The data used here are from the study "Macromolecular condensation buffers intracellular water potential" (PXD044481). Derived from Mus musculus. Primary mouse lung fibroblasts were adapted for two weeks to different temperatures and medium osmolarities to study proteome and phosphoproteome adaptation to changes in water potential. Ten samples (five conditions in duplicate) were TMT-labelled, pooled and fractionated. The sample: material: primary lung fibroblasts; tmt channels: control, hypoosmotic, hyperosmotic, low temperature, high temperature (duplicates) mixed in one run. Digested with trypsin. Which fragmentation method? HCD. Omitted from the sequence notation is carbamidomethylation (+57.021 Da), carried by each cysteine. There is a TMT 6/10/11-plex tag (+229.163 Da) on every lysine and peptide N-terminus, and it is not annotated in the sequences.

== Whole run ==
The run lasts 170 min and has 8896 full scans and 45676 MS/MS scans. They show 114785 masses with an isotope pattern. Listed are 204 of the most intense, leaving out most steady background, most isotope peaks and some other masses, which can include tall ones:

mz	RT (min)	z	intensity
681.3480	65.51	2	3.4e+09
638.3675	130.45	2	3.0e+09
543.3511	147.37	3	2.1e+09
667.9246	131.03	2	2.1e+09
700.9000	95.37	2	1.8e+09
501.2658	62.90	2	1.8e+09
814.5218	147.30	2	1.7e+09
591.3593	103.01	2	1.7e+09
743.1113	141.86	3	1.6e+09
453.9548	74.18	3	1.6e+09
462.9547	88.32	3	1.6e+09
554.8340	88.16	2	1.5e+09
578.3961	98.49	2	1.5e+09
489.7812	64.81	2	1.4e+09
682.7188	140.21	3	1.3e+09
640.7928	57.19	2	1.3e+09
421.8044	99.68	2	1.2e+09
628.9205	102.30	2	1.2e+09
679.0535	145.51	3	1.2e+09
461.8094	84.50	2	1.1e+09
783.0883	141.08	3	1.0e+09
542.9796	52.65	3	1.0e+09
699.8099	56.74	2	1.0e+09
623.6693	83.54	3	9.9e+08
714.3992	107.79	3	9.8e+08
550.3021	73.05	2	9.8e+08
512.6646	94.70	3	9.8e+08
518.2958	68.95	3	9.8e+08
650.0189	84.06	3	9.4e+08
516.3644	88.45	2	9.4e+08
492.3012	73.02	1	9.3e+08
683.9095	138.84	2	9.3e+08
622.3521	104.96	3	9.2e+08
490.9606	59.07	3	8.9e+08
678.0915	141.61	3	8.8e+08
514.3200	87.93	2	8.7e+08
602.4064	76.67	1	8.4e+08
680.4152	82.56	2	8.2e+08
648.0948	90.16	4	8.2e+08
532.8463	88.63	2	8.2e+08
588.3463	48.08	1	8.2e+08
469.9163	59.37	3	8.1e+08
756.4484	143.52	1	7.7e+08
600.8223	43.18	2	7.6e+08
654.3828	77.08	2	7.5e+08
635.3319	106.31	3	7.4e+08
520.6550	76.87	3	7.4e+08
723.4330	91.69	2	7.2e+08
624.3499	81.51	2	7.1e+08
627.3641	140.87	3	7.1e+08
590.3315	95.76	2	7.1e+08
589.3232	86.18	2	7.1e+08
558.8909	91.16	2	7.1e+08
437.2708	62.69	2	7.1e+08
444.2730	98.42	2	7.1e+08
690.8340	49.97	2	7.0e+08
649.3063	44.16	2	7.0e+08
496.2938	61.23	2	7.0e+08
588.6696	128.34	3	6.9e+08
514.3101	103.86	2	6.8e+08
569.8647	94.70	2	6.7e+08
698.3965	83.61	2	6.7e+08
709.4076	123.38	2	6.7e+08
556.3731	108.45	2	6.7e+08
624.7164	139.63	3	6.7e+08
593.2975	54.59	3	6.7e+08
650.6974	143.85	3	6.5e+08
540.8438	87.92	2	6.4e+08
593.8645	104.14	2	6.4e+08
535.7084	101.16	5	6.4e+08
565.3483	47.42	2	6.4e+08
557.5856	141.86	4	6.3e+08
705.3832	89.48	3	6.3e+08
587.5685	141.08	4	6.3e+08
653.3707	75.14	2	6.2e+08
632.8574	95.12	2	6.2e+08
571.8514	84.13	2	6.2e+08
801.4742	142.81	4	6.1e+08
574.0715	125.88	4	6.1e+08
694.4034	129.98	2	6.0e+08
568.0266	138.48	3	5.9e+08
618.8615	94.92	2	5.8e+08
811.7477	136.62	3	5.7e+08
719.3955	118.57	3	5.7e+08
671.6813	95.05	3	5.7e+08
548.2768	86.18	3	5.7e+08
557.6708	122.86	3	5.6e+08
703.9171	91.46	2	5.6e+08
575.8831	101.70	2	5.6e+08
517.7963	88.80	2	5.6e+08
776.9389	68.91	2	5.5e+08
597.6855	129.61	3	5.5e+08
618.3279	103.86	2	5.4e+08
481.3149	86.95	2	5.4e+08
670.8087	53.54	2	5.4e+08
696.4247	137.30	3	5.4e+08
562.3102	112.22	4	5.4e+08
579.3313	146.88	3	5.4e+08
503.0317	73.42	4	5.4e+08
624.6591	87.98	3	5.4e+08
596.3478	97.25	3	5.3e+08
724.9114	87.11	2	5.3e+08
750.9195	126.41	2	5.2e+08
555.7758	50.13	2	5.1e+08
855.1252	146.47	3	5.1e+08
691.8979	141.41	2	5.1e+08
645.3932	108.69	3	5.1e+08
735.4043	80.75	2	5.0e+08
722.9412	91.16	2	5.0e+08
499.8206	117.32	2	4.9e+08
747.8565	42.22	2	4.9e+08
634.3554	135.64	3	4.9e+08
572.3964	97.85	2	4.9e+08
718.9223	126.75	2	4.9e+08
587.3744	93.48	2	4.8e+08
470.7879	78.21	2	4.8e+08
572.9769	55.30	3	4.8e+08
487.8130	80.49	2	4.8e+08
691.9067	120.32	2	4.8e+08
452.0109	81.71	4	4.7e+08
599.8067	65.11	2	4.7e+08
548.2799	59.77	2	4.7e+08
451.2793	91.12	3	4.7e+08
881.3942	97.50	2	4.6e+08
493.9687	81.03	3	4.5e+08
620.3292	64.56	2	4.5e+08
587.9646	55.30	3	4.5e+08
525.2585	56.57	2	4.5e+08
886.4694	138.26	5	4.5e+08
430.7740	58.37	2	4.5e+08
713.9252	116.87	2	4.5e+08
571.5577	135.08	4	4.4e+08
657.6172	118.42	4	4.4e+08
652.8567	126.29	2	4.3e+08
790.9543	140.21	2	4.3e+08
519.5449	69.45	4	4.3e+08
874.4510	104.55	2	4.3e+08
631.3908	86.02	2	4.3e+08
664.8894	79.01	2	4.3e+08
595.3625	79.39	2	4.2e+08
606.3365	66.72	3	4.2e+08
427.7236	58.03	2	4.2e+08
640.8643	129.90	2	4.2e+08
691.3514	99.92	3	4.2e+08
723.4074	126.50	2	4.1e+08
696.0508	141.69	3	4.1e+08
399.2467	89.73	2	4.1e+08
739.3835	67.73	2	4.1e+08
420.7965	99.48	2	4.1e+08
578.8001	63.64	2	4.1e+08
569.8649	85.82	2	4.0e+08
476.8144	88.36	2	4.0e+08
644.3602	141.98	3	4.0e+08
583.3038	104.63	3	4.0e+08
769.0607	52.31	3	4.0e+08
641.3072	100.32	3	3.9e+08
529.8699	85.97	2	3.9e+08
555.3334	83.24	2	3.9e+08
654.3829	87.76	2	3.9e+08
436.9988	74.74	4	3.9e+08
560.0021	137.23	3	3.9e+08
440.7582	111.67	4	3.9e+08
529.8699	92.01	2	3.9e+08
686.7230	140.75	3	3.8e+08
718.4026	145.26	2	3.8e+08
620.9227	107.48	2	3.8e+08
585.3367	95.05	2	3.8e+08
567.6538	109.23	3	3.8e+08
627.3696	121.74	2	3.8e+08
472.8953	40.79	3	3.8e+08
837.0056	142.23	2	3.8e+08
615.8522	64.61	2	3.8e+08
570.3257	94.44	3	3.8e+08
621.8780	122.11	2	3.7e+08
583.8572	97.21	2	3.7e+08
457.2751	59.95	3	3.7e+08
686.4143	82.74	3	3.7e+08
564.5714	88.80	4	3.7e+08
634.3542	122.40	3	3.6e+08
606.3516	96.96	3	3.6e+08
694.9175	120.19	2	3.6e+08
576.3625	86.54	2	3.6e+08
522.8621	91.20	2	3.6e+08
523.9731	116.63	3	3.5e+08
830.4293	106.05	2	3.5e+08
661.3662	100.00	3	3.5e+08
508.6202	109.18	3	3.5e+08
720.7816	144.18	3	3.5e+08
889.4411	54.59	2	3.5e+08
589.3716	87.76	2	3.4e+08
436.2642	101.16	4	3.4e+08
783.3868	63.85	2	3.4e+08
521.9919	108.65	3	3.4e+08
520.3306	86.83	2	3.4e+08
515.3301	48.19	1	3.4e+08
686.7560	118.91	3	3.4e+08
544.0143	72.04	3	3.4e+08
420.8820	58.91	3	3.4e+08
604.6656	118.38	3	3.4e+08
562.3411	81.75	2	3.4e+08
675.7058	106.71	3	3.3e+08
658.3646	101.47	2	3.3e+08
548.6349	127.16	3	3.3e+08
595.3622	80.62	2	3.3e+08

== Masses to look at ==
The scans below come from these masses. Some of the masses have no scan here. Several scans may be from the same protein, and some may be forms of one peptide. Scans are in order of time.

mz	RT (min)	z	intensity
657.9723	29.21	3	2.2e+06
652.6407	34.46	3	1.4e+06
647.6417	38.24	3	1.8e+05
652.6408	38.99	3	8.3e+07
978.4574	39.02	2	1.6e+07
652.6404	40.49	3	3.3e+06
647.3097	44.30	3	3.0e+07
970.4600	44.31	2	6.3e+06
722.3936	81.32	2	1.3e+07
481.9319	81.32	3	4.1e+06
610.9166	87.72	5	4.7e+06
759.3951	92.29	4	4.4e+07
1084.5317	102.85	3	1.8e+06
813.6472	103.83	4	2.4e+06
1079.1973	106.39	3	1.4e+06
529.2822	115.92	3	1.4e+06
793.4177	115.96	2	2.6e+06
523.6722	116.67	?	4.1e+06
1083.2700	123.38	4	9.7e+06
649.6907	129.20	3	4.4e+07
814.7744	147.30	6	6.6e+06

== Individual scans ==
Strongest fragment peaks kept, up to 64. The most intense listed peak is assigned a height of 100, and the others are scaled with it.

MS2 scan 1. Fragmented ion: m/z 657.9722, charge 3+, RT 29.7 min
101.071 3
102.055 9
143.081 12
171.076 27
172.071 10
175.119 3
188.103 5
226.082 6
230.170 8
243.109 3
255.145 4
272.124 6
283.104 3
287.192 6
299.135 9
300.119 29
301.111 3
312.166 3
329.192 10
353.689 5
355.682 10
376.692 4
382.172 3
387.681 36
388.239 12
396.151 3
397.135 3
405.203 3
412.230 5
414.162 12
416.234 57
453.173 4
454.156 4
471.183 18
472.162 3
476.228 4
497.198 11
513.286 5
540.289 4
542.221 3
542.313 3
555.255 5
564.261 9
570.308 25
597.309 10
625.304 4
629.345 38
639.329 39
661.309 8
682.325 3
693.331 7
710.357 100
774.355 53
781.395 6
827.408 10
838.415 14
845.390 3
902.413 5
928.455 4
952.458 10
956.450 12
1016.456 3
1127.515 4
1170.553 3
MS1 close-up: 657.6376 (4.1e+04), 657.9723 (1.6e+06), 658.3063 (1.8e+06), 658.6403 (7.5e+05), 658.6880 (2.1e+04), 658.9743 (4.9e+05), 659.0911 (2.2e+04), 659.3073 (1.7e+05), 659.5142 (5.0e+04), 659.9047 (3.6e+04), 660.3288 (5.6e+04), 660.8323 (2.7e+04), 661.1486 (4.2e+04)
Suggested sequence: GEPGSP(ox)GENGAP(ox)GQM(ox)GPR (prob. 75%) or something else (prob. 25%)
Peaks accounted for:
| m/z | ion |
|---|---|
| 101.071 | immonium Q |
| 102.055 | immonium E |
| 143.081 | int(P(ox)G-CO) |
| 171.076 | int(P(ox)G) |
| 172.071 | int(NG) |
| 175.119 | y1+ |
| 230.170 | intact tag |
| 243.109 | int(NGA) |
| 255.145 | y2-NH3+ |
| 283.104 | int(GEN-H2O) |
| 287.192 | b1+ |
| 299.135 | int(P(ox)GQ) |
| 300.119 | int(P(ox)GE) |
| 301.111 | int(GEN) |
| 312.166 | y3-NH3+ |
| 329.192 | y3+ |
| 355.682 | y7-CH4SO++ |
| 387.681 | y7++ |
| 388.239 | a2+ |
| 412.230 | y4-CH4SO+ |
| 414.162 | int(P(ox)GEN) |
| 416.234 | b2+ |
| 471.183 | int(P(ox)GENG) |
| 476.228 | y4+ |
| 513.286 | b3+ |
| 540.289 | y5-CH4SO+ |
| 542.221 | int(P(ox)GENGA) |
| 542.313 | a4+ |
| 570.308 | b4+ |
| 597.309 | y6-CH4SO+ |
| 639.329 | b5-H2O+ |
| 661.309 | y6+ |
| 710.357 | y7-CH4SO+ |
| 774.355 | y7+ |
| 781.395 | y8-CH4SO+ |
| 827.408 | b7+ |
| 838.415 | y9-CH4SO+ |
| 845.390 | y8+ |
| 902.413 | y9+ |
| 928.455 | a8+ |
| 952.458 | y10-CH4SO+ |
| 956.450 | b8+ |
| 1016.456 | y10+ |
| 1127.515 | b10+ |

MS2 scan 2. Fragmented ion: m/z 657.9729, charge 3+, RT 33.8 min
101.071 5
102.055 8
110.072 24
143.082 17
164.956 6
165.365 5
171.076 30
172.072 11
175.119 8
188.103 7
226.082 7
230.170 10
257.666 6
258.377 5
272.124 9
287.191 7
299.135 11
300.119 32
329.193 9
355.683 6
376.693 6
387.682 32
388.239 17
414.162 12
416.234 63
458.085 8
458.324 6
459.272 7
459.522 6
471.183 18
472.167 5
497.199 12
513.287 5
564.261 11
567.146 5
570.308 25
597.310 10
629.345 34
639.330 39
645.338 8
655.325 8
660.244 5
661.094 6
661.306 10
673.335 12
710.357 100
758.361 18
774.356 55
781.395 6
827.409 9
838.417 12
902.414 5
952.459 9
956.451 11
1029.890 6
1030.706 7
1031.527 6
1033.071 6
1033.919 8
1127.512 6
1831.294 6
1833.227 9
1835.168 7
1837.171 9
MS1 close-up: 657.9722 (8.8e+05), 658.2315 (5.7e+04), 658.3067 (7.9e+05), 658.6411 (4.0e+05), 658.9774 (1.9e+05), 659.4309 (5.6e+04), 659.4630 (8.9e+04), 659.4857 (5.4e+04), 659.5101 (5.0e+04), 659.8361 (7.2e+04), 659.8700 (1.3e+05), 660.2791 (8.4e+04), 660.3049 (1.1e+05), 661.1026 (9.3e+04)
Suggested sequence: GEPGSP(ox)GENGAP(ox)GQM(ox)GPR (prob. 50%) or something else (prob. 50%)
Peaks accounted for:
| m/z | ion |
|---|---|
| 101.071 | immonium Q |
| 102.055 | immonium E |
| 175.119 | y1+ |
| 230.170 | intact tag |
| 287.191 | b1+ |
| 299.135 | int(P(ox)GQ) |
| 300.119 | int(P(ox)GE) |
| 329.193 | y3+ |
| 355.683 | y7-CH4SO++ |
| 387.682 | y7++ |
| 388.239 | a2+ |
| 414.162 | int(P(ox)GEN) |
| 416.234 | b2+ |
| 471.183 | int(P(ox)GENG) |
| 513.287 | b3+ |
| 570.308 | b4+ |
| 597.310 | y6-CH4SO+ |
| 639.330 | b5-H2O+ |
| 661.306 | y6+ |
| 710.357 | y7-CH4SO+ |
| 774.356 | y7+ |
| 781.395 | y8-CH4SO+ |
| 827.409 | b7+ |
| 838.417 | y9-CH4SO+ |
| 902.414 | y9+ |
| 952.459 | y10-CH4SO+ |
| 956.451 | b8+ |
| 1127.512 | b10+ |

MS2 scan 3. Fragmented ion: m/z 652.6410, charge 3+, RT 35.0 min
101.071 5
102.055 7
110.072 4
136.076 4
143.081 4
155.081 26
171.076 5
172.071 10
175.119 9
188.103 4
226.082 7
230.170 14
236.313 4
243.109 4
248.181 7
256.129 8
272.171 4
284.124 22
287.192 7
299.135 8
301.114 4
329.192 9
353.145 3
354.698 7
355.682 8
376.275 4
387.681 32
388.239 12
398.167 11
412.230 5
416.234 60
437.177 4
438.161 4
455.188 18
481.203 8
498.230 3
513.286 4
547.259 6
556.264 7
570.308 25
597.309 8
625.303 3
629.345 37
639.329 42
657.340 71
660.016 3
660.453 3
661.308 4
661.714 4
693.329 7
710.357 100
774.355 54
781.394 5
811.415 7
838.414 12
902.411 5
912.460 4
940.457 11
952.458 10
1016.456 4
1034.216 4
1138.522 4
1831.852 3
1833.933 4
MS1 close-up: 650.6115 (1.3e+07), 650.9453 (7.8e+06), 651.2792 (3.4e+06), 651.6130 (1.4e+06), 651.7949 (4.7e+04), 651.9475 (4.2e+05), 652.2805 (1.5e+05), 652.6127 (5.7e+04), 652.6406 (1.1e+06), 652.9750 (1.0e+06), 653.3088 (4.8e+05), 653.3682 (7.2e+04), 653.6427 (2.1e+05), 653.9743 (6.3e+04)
Suggested sequence: GEPGSPGENGAP(ox)GQM(ox)GPR (prob. 90%)
Peaks accounted for:
| m/z | ion |
|---|---|
| 101.071 | immonium Q |
| 102.055 | immonium E |
| 143.081 | int(P(ox)G-CO) |
| 155.081 | int(PG) |
| 171.076 | int(P(ox)G) |
| 172.071 | int(NG) |
| 175.119 | y1+ |
| 230.170 | intact tag |
| 243.109 | int(NGA) |
| 272.171 | y2+ |
| 284.124 | int(EPG) |
| 287.192 | b1+ |
| 299.135 | int(P(ox)GQ) |
| 301.114 | int(GEN) |
| 329.192 | y3+ |
| 355.682 | y7-CH4SO++ |
| 387.681 | y7++ |
| 388.239 | a2+ |
| 398.167 | int(PGEN) |
| 412.230 | y4-CH4SO+ |
| 416.234 | b2+ |
| 455.188 | int(PGENG) |
| 513.286 | b3+ |
| 570.308 | b4+ |
| 597.309 | y6-CH4SO+ |
| 629.345 | a5+ |
| 639.329 | b5-H2O+ |
| 657.340 | b5+ |
| 661.308 | y6+ |
| 710.357 | y7-CH4SO+ |
| 774.355 | y7+ |
| 781.394 | y8-CH4SO+ |
| 811.415 | b7+ |
| 838.414 | y9-CH4SO+ |
| 902.411 | y9+ |
| 912.460 | a8+ |
| 940.457 | b8+ |
| 952.458 | y10-CH4SO+ |
| 1016.456 | y10+ |
| 1138.522 | y12-CH4SO+ |

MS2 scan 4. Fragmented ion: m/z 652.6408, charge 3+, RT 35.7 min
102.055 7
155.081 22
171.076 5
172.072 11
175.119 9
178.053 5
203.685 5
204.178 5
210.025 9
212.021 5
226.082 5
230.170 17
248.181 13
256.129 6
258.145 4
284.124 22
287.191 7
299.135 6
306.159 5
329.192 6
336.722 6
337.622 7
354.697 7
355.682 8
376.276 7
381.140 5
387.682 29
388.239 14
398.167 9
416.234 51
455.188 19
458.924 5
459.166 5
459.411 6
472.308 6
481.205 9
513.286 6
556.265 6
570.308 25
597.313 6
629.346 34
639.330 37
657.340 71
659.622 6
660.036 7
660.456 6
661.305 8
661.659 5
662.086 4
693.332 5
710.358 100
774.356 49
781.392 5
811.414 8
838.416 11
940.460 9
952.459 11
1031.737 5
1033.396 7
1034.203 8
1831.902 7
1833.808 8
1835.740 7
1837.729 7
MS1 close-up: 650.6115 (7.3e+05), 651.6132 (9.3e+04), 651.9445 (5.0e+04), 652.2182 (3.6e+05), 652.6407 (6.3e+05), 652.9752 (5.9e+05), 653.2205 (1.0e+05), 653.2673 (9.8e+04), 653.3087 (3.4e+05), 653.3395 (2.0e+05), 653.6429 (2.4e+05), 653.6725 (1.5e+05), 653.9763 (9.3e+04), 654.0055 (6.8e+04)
Same precursor as scan 3. Recurring here: that scan's b5+, b7+, b8+, y1+, y3+, y6+, y7+ and y7++.
Suggested sequence: GEPGSPGENGAP(ox)GQM(ox)GPR (prob. 90%)
Peaks accounted for:
| m/z | ion |
|---|---|
| 102.055 | immonium E |
| 175.119 | y1+ |
| 230.170 | intact tag |
| 284.124 | int(EPG) |
| 287.191 | b1+ |
| 299.135 | int(P(ox)GQ) |
| 329.192 | y3+ |
| 355.682 | y7-CH4SO++ |
| 387.682 | y7++ |
| 388.239 | a2+ |
| 398.167 | int(PGEN) |
| 416.234 | b2+ |
| 455.188 | int(PGENG) |
| 513.286 | b3+ |
| 570.308 | b4+ |
| 597.313 | y6-CH4SO+ |
| 629.346 | a5+ |
| 639.330 | b5-H2O+ |
| 657.340 | b5+ |
| 661.305 | y6+ |
| 710.358 | y7-CH4SO+ |
| 774.356 | y7+ |
| 781.392 | y8-CH4SO+ |
| 811.414 | b7+ |
| 838.416 | y9-CH4SO+ |
| 940.460 | b8+ |
| 952.459 | y10-CH4SO+ |

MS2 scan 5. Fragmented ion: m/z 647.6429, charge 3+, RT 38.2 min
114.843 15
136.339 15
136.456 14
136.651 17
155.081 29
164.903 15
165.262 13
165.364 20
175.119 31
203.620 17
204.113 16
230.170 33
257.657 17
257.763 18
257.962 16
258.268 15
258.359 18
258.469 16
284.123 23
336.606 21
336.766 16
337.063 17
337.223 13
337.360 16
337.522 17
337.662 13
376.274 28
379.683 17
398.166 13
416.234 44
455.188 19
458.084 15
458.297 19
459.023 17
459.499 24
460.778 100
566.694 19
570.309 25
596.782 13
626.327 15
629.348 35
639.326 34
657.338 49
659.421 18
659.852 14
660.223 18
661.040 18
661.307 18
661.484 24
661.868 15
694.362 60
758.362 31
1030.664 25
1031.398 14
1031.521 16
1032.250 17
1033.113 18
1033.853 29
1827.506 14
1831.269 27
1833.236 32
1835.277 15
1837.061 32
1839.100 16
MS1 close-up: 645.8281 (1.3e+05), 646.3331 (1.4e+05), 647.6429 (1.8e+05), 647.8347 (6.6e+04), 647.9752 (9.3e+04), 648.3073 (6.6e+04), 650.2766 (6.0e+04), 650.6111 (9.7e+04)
Suggested sequence: GEPGSPGENGAPGQM(ox)GPR picked at isotope +1 (prob. 75%) or GEPGSPGENGAPGQMGP(ox)R picked at isotope +1 (prob. 5%) or GEPGSPGENGAP(ox)GQMGPR picked at isotope +1 (prob. 5%) or something else (prob. 15%)
Localization is not certain.
Peaks accounted for, assuming the first:
| m/z | ion |
|---|---|
| 175.119 | y1+ |
| 230.170 | intact tag |
| 379.683 | y7++ |
| 416.234 | b2+ |
| 570.309 | b4+ |
| 629.348 | a5+ |
| 639.326 | b5-H2O+ |
| 657.338 | b5+ |
| 661.307 | y6+ |
| 694.362 | y7-CH4SO+ |
| 758.362 | y7+ |

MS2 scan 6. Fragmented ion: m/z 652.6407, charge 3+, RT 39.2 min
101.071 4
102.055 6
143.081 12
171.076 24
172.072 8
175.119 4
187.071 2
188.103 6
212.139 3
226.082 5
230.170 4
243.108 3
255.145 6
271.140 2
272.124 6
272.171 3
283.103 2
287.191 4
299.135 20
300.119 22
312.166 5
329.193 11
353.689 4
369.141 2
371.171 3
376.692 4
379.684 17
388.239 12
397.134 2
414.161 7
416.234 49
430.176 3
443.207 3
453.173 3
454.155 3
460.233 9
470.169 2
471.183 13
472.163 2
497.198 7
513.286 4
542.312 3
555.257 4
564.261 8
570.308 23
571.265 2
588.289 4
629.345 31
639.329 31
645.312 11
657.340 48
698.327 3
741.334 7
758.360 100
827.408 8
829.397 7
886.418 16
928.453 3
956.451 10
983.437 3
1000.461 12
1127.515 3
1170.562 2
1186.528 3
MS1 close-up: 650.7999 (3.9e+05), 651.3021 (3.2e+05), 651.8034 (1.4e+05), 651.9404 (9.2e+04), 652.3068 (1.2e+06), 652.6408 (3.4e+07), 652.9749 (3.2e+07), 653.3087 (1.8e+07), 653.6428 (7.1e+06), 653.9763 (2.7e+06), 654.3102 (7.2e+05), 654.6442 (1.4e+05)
The same precursor as scan 4, but 4 min later. A modification may sit on another residue here, which would move the fragments between the two sites. The peaks in common include that scan's b1+, b2+, b3+, b4+, b5+, y1+ and y3+.
Suggested sequence: GEPGSP(ox)GENGAP(ox)GQMGPR (prob. 90%)
Peaks accounted for:
| m/z | ion |
|---|---|
| 101.071 | immonium Q |
| 102.055 | immonium E |
| 143.081 | int(P(ox)G-CO) |
| 171.076 | int(P(ox)G) |
| 172.072 | int(NG) |
| 175.119 | y1+ |
| 187.071 | int(GE) |
| 230.170 | intact tag |
| 243.108 | int(NGA) |
| 255.145 | y2-NH3+ |
| 272.171 | y2+ |
| 287.191 | b1+ |
| 299.135 | int(P(ox)GQ) |
| 300.119 | int(P(ox)GE) |
| 312.166 | y3-NH3+ |
| 329.193 | y3+ |
| 371.171 | y7-NH3++ |
| 379.684 | y7++ |
| 388.239 | a2+ |
| 414.161 | int(P(ox)GEN) |
| 416.234 | b2+ |
| 430.176 | int(P(ox)GQM) |
| 443.207 | y4-NH3+ |
| 460.233 | y4+ |
| 471.183 | int(P(ox)GENG) |
| 513.286 | b3+ |
| 542.312 | a4+ |
| 570.308 | b4+ |
| 571.265 | y5-NH3+ |
| 588.289 | y5+ |
| 629.345 | a5+ |
| 639.329 | b5-H2O+ |
| 645.312 | y6+ |
| 657.340 | b5+ |
| 741.334 | y7-NH3+ |
| 758.360 | y7+ |
| 827.408 | b7+ |
| 829.397 | y8+ |
| 886.418 | y9+ |
| 928.453 | a8+ |
| 956.451 | b8+ |
| 983.437 | y10-NH3+ |
| 1000.461 | y10+ |
| 1127.515 | b10+ |
| 1186.528 | y12+ |

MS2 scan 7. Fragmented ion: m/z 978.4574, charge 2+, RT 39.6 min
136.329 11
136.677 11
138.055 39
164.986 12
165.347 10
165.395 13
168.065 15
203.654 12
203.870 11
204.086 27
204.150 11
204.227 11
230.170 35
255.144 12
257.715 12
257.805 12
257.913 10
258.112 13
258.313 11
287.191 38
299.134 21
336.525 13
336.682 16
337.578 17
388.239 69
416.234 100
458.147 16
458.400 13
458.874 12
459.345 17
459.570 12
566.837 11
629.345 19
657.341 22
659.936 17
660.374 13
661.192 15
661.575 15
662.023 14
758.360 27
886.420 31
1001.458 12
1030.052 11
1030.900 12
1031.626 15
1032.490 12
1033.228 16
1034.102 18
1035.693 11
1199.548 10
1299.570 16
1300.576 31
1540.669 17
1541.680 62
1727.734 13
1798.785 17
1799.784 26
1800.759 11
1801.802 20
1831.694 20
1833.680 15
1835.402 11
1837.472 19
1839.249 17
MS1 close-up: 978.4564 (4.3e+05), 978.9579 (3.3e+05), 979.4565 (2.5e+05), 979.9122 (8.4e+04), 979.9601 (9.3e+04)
Suggested sequence: GEPGSP(ox)GENGAP(ox)GQMGPR (prob. 30%) or GEPGSP(ox)GENGAPGQM(ox)GPR (prob. 10%) or something else (prob. 60%)
Localization is not certain.
Peaks accounted for, assuming the first:
| m/z | ion |
|---|---|
| 230.170 | intact tag |
| 255.144 | y2-NH3+ |
| 287.191 | b1+ |
| 299.134 | int(P(ox)GQ) |
| 388.239 | a2+ |
| 416.234 | b2+ |
| 629.345 | a5+ |
| 657.341 | b5+ |
| 758.360 | y7+ |
| 886.420 | y9+ |
| 1299.570 | y13+ |
| 1540.669 | y16+ |

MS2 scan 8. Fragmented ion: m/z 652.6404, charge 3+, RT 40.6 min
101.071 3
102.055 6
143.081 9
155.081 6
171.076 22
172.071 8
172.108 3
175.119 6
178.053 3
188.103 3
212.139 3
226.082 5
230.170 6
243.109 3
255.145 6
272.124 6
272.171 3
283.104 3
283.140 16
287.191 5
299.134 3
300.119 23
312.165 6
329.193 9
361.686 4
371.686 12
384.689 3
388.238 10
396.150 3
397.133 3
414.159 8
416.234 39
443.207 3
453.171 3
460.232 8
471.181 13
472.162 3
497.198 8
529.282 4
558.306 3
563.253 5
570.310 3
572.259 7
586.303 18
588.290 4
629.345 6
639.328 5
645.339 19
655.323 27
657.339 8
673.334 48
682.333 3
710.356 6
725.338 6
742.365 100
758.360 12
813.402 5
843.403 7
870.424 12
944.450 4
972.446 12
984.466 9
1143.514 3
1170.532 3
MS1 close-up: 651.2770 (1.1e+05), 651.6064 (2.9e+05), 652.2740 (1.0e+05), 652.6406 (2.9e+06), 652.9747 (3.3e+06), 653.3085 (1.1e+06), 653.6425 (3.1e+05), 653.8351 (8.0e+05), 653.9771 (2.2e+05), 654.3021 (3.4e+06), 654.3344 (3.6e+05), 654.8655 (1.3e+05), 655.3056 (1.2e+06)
Same precursor as scan 6. A modification may sit on another residue here, which would move the fragments between the two sites. Shared peaks include that scan's b1+, b2+, y1+, y2+, y3+, y4+ and y5+.
Suggested sequence: GEP(ox)GSP(ox)GENGAPGQMGPR (prob. 90%)
Peaks accounted for:
| m/z | ion |
|---|---|
| 101.071 | immonium Q |
| 102.055 | immonium E |
| 143.081 | int(P(ox)G-CO) |
| 155.081 | int(PG) |
| 171.076 | int(P(ox)G) |
| 172.071 | int(NG) |
| 175.119 | y1+ |
| 230.170 | intact tag |
| 243.109 | int(NGA) |
| 255.145 | y2-NH3+ |
| 272.171 | y2+ |
| 283.140 | int(PGQ) |
| 287.191 | b1+ |
| 300.119 | int(EP(ox)G) |
| 312.165 | y3-NH3+ |
| 329.193 | y3+ |
| 371.686 | y7++ |
| 388.238 | a2+ |
| 414.159 | int(P(ox)GEN) |
| 416.234 | b2+ |
| 443.207 | y4-NH3+ |
| 460.232 | y4+ |
| 471.181 | int(P(ox)GENG) |
| 529.282 | b3+ |
| 558.306 | a4+ |
| 586.303 | b4+ |
| 588.290 | y5+ |
| 645.339 | a5+ |
| 655.323 | b5-H2O+ |
| 673.334 | b5+ |
| 725.338 | y7-NH3+ |
| 742.365 | y7+ |
| 813.402 | y8+ |
| 843.403 | b7+ |
| 870.424 | y9+ |
| 944.450 | a8+ |
| 972.446 | b8+ |
| 984.466 | y10+ |
| 1143.514 | b10+ |
| 1170.532 | y12+ |

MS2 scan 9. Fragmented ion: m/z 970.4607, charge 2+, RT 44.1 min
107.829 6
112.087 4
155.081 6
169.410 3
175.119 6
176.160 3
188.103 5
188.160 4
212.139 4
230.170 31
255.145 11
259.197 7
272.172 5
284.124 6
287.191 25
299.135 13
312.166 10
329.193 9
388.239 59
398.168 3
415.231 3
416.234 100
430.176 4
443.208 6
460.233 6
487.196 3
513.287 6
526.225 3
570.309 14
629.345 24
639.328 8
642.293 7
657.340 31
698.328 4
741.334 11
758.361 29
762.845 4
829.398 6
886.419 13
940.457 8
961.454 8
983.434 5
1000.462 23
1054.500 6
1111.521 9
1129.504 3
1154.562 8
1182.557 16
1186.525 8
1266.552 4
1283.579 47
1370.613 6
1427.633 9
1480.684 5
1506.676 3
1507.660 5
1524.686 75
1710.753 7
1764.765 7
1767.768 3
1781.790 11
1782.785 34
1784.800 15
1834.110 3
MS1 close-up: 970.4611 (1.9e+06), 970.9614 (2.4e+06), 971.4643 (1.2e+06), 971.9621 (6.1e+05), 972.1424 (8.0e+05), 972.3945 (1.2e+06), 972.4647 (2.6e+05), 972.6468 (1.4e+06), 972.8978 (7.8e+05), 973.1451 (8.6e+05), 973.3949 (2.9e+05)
Relative to scan 8, this peptide measures about 15.99 Da lighter. Shared peaks include scan 8's b1+, b2+, y1+, y2+, y3+ and y4+. Shifted by that mass: that scan's b3+ to 513.287, b4+ to 570.309, b5+ to 657.340.
Suggested sequence: GEPGSPGENGAP(ox)GQMGPR (prob. 95%)
Peaks accounted for:
| m/z | ion |
|---|---|
| 112.087 | immonium R-NH3 |
| 155.081 | int(PG) |
| 175.119 | y1+ |
| 230.170 | intact tag |
| 255.145 | y2-NH3+ |
| 259.197 | a1+ |
| 272.172 | y2+ |
| 284.124 | int(EPG) |
| 287.191 | b1+ |
| 299.135 | int(P(ox)GQ) |
| 312.166 | y3-NH3+ |
| 329.193 | y3+ |
| 388.239 | a2+ |
| 398.168 | int(PGEN) |
| 416.234 | b2+ |
| 430.176 | int(P(ox)GQM) |
| 443.208 | y4-NH3+ |
| 460.233 | y4+ |
| 487.196 | int(P(ox)GQMG) |
| 513.287 | b3+ |
| 526.225 | int(PGENGA) |
| 570.309 | b4+ |
| 629.345 | a5+ |
| 639.328 | b5-H2O+ |
| 642.293 | y13++ |
| 657.340 | b5+ |
| 741.334 | y7-NH3+ |
| 758.361 | y7+ |
| 762.845 | y16++ |
| 829.398 | y8+ |
| 886.419 | y9+ |
| 940.457 | b8+ |
| 961.454 | prec-H2O++ |
| 983.434 | y10-NH3+ |
| 1000.462 | y10+ |
| 1054.500 | b9+ |
| 1111.521 | b10+ |
| 1129.504 | y11+ |
| 1154.562 | a11+ |
| 1182.557 | b11+ |
| 1186.525 | y12+ |
| 1266.552 | y13-NH3+ |
| 1283.579 | y13+ |
| 1370.613 | y14+ |
| 1427.633 | y15+ |
| 1480.684 | b14+ |
| 1506.676 | y16-H2O+ |
| 1507.660 | y16-NH3+ |
| 1524.686 | y16+ |

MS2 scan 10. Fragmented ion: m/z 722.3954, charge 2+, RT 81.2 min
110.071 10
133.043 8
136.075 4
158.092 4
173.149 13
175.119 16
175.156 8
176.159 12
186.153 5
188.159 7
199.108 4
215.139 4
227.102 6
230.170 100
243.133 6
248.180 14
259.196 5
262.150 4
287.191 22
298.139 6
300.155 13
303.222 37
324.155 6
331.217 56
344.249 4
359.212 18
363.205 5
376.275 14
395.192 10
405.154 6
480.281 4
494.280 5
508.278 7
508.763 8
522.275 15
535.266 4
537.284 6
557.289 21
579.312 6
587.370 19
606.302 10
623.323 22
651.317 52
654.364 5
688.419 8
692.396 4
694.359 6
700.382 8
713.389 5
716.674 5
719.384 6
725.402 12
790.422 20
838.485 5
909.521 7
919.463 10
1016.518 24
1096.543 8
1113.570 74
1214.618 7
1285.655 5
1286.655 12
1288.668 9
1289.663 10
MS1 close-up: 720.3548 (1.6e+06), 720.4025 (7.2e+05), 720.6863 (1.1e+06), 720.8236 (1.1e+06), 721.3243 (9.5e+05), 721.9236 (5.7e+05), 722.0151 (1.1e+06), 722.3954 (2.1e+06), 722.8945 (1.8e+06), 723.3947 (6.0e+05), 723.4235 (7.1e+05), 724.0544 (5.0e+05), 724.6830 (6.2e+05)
Suggested sequence: TPPEAIALCSR (prob. 99%)
Peaks accounted for:
| m/z | ion |
|---|---|
| 133.043 | immonium C(cam) |
| 158.092 | y1-NH3+ |
| 175.119 | y1+ |
| 230.170 | intact tag |
| 262.150 | y2+ |
| 298.139 | int(PEA) |
| 303.222 | a1+ |
| 324.155 | int(PPE) |
| 331.217 | b1+ |
| 395.192 | int(PPEA) |
| 405.154 | y3-NH3+ |
| 508.278 | int(PPEAI) |
| 508.763 | y9++ |
| 535.266 | y4+ |
| 557.289 | y10++ |
| 579.312 | int(PPEAIA) |
| 606.302 | y5+ |
| 654.364 | b4+ |
| 713.389 | prec-H2O++ |
| 719.384 | y6+ |
| 725.402 | b5+ |
| 790.422 | y7+ |
| 838.485 | b6+ |
| 909.521 | b7+ |
| 919.463 | y8+ |
| 1016.518 | y9+ |
| 1096.543 | y10-NH3+ |
| 1113.570 | y10+ |

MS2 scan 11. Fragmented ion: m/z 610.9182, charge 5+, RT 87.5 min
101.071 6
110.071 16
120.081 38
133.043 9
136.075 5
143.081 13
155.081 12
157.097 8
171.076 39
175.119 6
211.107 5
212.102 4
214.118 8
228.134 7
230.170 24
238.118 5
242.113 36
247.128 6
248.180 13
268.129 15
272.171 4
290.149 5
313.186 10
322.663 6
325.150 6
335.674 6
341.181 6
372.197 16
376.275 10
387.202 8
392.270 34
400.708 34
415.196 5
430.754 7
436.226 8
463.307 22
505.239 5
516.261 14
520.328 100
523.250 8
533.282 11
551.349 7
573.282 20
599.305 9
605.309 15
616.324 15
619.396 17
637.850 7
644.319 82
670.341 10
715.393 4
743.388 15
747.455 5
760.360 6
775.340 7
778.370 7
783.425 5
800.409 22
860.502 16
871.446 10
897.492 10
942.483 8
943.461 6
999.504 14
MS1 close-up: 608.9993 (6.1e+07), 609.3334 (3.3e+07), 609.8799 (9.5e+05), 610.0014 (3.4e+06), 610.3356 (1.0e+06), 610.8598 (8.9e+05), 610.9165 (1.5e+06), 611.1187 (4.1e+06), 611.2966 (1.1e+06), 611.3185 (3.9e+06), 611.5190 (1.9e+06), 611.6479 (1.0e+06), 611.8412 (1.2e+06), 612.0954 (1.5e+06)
Suggested sequence: no peptide assigned

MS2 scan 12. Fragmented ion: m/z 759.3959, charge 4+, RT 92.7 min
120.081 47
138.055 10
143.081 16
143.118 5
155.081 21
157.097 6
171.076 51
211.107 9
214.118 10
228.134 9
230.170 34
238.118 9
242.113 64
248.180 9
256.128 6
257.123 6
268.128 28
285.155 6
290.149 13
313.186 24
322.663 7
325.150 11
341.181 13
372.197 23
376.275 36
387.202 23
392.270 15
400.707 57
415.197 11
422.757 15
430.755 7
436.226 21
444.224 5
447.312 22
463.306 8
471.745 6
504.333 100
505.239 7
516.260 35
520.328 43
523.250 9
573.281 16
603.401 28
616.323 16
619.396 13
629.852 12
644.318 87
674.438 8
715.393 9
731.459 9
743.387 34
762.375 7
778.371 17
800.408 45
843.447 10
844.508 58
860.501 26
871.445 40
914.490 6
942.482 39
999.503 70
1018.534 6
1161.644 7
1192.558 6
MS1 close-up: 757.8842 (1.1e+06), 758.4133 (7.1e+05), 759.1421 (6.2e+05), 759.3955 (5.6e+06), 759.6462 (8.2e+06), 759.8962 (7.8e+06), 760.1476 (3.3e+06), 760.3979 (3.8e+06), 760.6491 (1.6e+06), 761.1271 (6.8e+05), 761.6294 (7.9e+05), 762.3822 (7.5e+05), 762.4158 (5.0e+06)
Suggested sequence: GNDGAVGAAGPP(ox)GPTGPTGPP(ox)GFP(ox)GAVGAK (prob. 55%) or something else (prob. 45%)
Peaks accounted for:
| m/z | ion |
|---|---|
| 120.081 | immonium F |
| 143.081 | int(AA) |
| 155.081 | int(GP) |
| 157.097 | int(VG) |
| 171.076 | int(P(ox)G) |
| 211.107 | int(PP(ox)) |
| 228.134 | int(GAV) |
| 230.170 | intact tag |
| 238.118 | int(GPT-H2O) |
| 242.113 | int(P(ox)GA) |
| 256.128 | int(GPT) |
| 257.123 | int(GAAG) |
| 268.128 | int(GPP(ox)) |
| 285.155 | int(GAVG) |
| 325.150 | int(GPP(ox)G) |
| 341.181 | int(P(ox)GAV) |
| 376.275 | y1+ |
| 415.197 | int(PP(ox)GF) |
| 422.757 | y7++ |
| 447.312 | y2+ |
| 504.333 | y3+ |
| 516.260 | b3+ |
| 523.250 | int(PP(ox)GPTG) |
| 573.281 | b4+ |
| 603.401 | y4+ |
| 616.323 | a5+ |
| 629.852 | y11++ |
| 644.318 | b5+ |
| 674.438 | y5+ |
| 715.393 | a6+ |
| 731.459 | y6+ |
| 743.387 | b6+ |
| 800.408 | b7+ |
| 843.447 | a8+ |
| 844.508 | y7+ |
| 871.445 | b8+ |
| 914.490 | a9+ |
| 942.482 | b9+ |
| 999.503 | b10+ |
| 1018.534 | y20++ |
| 1161.644 | y10+ |

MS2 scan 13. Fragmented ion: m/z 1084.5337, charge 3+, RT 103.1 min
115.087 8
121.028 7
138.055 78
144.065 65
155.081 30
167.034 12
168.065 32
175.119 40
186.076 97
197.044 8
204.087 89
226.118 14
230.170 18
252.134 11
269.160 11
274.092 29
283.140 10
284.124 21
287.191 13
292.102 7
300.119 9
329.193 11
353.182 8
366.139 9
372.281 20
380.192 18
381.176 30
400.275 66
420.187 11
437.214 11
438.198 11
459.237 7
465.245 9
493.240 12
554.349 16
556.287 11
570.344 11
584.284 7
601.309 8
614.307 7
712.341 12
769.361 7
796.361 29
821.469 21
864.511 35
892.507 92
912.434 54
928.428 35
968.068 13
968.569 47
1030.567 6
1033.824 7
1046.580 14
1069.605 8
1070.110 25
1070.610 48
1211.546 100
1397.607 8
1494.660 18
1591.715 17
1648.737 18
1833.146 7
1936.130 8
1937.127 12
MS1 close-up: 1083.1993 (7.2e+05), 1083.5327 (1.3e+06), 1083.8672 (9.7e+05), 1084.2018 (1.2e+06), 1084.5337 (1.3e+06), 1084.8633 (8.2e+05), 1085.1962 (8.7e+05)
Suggested sequence: GLPGPP(ox)GAPGPQGFQGPPGEP(ox)GEPGGSGPMGPR (prob. 20%) or GLP(ox)GPPGAPGPQGFQGPPGEP(ox)GEPGGSGPMGPR (prob. 5%) or GLPGPP(ox)GAPGPQGFQGPPGEPGEP(ox)GGSGPMGPR (prob. 5%) or something else (prob. 70%)
Localization is not certain.
Peaks accounted for, assuming the first:
| m/z | ion |
|---|---|
| 175.119 | y1+ |
| 226.118 | int(GAP) |
| 230.170 | intact tag |
| 252.134 | int(PGP) |
| 283.140 | int(GPQ) |
| 284.124 | int(PGE) |
| 287.191 | b1+ |
| 300.119 | int(GEP(ox)) |
| 329.193 | y3+ |
| 372.281 | a2+ |
| 380.192 | int(PGPQ) |
| 381.176 | int(PPGE) |
| 400.275 | b2+ |
| 437.214 | int(PGPQG) |
| 493.240 | int(PGPP(ox)GA) |
| 554.349 | b4+ |
| 584.284 | int(PGPQGF) |
| 614.307 | y6+ |
| 796.361 | y17++ |
| 821.469 | b7+ |
| 864.511 | a8+ |
| 892.507 | b8+ |
| 912.434 | y10+ |
| 1046.580 | b10+ |
| 1211.546 | y13+ |
| 1397.607 | y15+ |
| 1494.660 | y16+ |
| 1591.715 | y17+ |
| 1648.737 | y18+ |

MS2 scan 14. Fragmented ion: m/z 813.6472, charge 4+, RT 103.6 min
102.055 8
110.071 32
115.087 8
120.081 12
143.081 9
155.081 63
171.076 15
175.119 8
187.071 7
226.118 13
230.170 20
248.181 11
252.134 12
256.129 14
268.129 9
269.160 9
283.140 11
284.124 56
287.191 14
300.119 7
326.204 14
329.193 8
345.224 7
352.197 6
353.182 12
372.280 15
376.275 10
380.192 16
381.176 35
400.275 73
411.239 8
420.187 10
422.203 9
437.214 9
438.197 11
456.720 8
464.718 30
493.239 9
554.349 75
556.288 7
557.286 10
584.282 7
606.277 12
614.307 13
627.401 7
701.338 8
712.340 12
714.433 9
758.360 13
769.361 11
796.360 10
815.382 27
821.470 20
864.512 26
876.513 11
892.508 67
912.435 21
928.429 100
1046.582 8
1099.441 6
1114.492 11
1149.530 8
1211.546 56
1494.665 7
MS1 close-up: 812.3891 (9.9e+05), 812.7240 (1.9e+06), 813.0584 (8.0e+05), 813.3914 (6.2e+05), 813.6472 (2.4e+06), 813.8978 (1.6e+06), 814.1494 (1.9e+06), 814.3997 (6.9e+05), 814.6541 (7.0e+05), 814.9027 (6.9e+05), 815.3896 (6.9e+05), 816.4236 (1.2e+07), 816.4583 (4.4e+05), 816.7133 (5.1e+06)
Suggested sequence: GLPGPP(ox)GAPGPQGFQGPPGEPGEP(ox)GGSGPMGPR (prob. 70%) or something else (prob. 30%)
Peaks accounted for:
| m/z | ion |
|---|---|
| 102.055 | immonium E |
| 120.081 | immonium F |
| 143.081 | int(P(ox)G-CO) |
| 155.081 | int(PG) |
| 171.076 | int(P(ox)G) |
| 175.119 | y1+ |
| 187.071 | int(GE) |
| 226.118 | int(PQ) |
| 230.170 | intact tag |
| 252.134 | int(PGP) |
| 268.129 | int(GPP(ox)) |
| 283.140 | int(GPQ) |
| 284.124 | int(PGE) |
| 287.191 | b1+ |
| 300.119 | int(GEP(ox)) |
| 329.193 | y3+ |
| 372.280 | a2+ |
| 380.192 | int(PGPQ) |
| 381.176 | int(PPGE) |
| 400.275 | b2+ |
| 422.203 | int(PGPP(ox)G) |
| 437.214 | int(PGPQG) |
| 438.197 | int(PGEPG) |
| 464.718 | y10++ |
| 493.239 | int(PGPP(ox)GA) |
| 554.349 | b4+ |
| 557.286 | y5+ |
| 584.282 | int(PGPQGF) |
| 606.277 | y13++ |
| 614.307 | y6+ |
| 701.338 | y7+ |
| 758.360 | y8+ |
| 796.360 | y17++ |
| 815.382 | y9+ |
| 821.470 | b7+ |
| 864.512 | a8+ |
| 892.508 | b8+ |
| 928.429 | y10+ |
| 1046.582 | b10+ |
| 1114.492 | y12+ |
| 1211.546 | y13+ |
| 1494.665 | y16+ |

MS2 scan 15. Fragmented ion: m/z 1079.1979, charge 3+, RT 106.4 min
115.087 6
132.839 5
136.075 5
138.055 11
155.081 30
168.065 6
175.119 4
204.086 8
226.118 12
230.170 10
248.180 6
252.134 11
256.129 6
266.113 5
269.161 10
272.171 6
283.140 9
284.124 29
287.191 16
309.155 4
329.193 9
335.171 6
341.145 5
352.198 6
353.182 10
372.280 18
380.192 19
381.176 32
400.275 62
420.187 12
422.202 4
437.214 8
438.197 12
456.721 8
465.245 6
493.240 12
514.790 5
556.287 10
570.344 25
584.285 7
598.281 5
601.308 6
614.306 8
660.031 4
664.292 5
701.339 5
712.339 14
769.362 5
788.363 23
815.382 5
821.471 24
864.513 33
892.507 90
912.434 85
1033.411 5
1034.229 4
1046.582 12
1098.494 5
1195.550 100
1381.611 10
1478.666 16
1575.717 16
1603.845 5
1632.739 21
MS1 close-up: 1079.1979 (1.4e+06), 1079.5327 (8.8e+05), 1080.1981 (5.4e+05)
Suggested sequence: GLP(ox)GPPGAPGPQGFQGPPGEPGEPGGSGPMGPR (prob. 70%) or something else (prob. 30%)
Peaks accounted for:
| m/z | ion |
|---|---|
| 155.081 | int(GP) |
| 175.119 | y1+ |
| 226.118 | int(PQ) |
| 230.170 | intact tag |
| 252.134 | int(GPP) |
| 266.113 | int(PGE-H2O) |
| 272.171 | y2+ |
| 283.140 | int(GPQ) |
| 284.124 | int(PGE) |
| 287.191 | b1+ |
| 309.155 | int(GPPG) |
| 329.193 | y3+ |
| 341.145 | int(GEPG) |
| 372.280 | a2+ |
| 380.192 | int(PGPQ) |
| 381.176 | int(PPGE) |
| 400.275 | b2+ |
| 422.202 | int(P(ox)GPPG) |
| 437.214 | int(PGPQG) |
| 438.197 | int(PGEPG) |
| 456.721 | y10++ |
| 493.240 | int(P(ox)GPPGA) |
| 570.344 | b4+ |
| 584.285 | int(PGPQGF) |
| 598.281 | y13++ |
| 614.306 | y6+ |
| 701.339 | y7+ |
| 788.363 | y17++ |
| 815.382 | y9+ |
| 821.471 | b7+ |
| 864.513 | a8+ |
| 892.507 | b8+ |
| 912.434 | y10+ |
| 1046.582 | b10+ |
| 1098.494 | y12+ |
| 1195.550 | y13+ |
| 1381.611 | y15+ |
| 1478.666 | y16+ |
| 1575.717 | y17+ |
| 1603.845 | b15+ |
| 1632.739 | y18+ |

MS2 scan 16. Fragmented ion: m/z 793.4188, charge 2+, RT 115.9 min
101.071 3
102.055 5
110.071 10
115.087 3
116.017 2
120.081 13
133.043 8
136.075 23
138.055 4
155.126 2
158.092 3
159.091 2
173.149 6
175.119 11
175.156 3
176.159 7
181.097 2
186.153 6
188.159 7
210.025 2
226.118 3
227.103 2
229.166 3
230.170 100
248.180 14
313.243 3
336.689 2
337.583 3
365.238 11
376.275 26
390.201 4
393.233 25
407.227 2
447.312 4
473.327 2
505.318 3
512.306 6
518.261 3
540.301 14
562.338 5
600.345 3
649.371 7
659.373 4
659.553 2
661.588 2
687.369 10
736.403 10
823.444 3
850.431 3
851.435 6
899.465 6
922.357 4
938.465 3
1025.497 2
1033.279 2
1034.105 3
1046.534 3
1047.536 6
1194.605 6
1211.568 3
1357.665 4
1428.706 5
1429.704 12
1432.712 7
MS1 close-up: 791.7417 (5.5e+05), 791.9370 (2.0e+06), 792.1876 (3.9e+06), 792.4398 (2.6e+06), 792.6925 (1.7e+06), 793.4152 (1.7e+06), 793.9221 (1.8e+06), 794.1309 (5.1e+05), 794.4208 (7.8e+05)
Suggested sequence: YFFYSSGEK (prob. 99%)
Peaks accounted for:
| m/z | ion |
|---|---|
| 102.055 | immonium E |
| 120.081 | immonium F |
| 136.075 | immonium Y |
| 230.170 | intact tag |
| 365.238 | a1+ |
| 376.275 | y1+ |
| 393.233 | b1+ |
| 505.318 | y2+ |
| 512.306 | a2+ |
| 540.301 | b2+ |
| 562.338 | y3+ |
| 649.371 | y4+ |
| 659.373 | a3+ |
| 687.369 | b3+ |
| 736.403 | y5+ |
| 850.431 | b4+ |
| 899.465 | y6+ |
| 1046.534 | y7+ |

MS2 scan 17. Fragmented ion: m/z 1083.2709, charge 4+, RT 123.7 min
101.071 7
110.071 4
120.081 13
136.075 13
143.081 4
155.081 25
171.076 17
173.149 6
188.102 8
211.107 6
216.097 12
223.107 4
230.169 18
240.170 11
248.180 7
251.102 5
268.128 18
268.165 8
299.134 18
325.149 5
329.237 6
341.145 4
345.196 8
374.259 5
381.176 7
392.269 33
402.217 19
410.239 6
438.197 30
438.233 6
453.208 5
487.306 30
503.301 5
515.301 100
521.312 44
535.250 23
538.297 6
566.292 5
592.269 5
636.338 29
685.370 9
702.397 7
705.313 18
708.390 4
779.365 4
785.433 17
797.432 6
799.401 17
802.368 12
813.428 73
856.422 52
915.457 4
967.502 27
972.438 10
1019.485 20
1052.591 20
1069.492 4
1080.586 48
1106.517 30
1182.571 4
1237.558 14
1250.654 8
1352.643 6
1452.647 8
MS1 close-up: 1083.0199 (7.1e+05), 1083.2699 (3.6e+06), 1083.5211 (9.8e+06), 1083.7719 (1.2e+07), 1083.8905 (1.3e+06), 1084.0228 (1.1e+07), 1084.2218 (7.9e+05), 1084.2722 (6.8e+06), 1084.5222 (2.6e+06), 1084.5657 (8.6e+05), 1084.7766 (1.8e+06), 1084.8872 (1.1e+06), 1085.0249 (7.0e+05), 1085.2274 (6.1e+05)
Suggested sequence: unknown

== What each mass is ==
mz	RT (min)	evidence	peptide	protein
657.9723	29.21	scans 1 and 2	GEPGSP(ox)GENGAP(ox)GQM(ox)GPR (uncertain)	Col1a1, if the peptide is right
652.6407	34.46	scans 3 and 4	GEPGSPGENGAP(ox)GQM(ox)GPR	Col1a1
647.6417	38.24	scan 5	GEPGSPGENGAPGQM(ox)GPR picked at isotope +1 (site uncertain)	Col1a1
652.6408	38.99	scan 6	GEPGSP(ox)GENGAP(ox)GQMGPR	Col1a1
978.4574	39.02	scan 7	GEPGSP(ox)GENGAP(ox)GQMGPR (only a guess)	Col1a1, if the peptide is right
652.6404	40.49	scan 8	GEP(ox)GSP(ox)GENGAPGQMGPR	Col1a1
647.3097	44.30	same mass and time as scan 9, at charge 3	GEPGSPGENGAP(ox)GQMGPR	Col1a1
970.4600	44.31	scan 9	GEPGSPGENGAP(ox)GQMGPR	Col1a1
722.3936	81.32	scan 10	TPPEAIALCSR	Gsk3b
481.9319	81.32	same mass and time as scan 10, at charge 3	TPPEAIALCSR	Gsk3b
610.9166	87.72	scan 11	unknown	-
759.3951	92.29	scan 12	GNDGAVGAAGPP(ox)GPTGPTGPP(ox)GFP(ox)GAVGAK (uncertain)	Col1a1, if the peptide is right
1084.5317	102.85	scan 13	GLPGPP(ox)GAPGPQGFQGPPGEP(ox)GEPGGSGPMGPR (only a guess)	Col1a1, if the peptide is right
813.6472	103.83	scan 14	GLPGPP(ox)GAPGPQGFQGPPGEPGEP(ox)GGSGPMGPR (uncertain)	Col1a1, if the peptide is right
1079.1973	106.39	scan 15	GLP(ox)GPPGAPGPQGFQGPPGEPGEPGGSGPMGPR (uncertain)	Col1a1, if the peptide is right
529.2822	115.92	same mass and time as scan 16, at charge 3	YFFYSSGEK	Gsk3b (or a close relative)
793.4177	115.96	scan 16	YFFYSSGEK	Gsk3b (or a close relative)
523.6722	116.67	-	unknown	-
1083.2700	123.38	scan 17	unknown	-
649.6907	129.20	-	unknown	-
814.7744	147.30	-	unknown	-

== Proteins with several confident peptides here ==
- Scans 10 and 16: 2 peptides of Glycogen synthase kinase-3 beta (Gsk3b, Q9WV60). These scans cover residues 114-122 and 309-319 of its 420 residues. 1 of the peptides could also come from a close relative.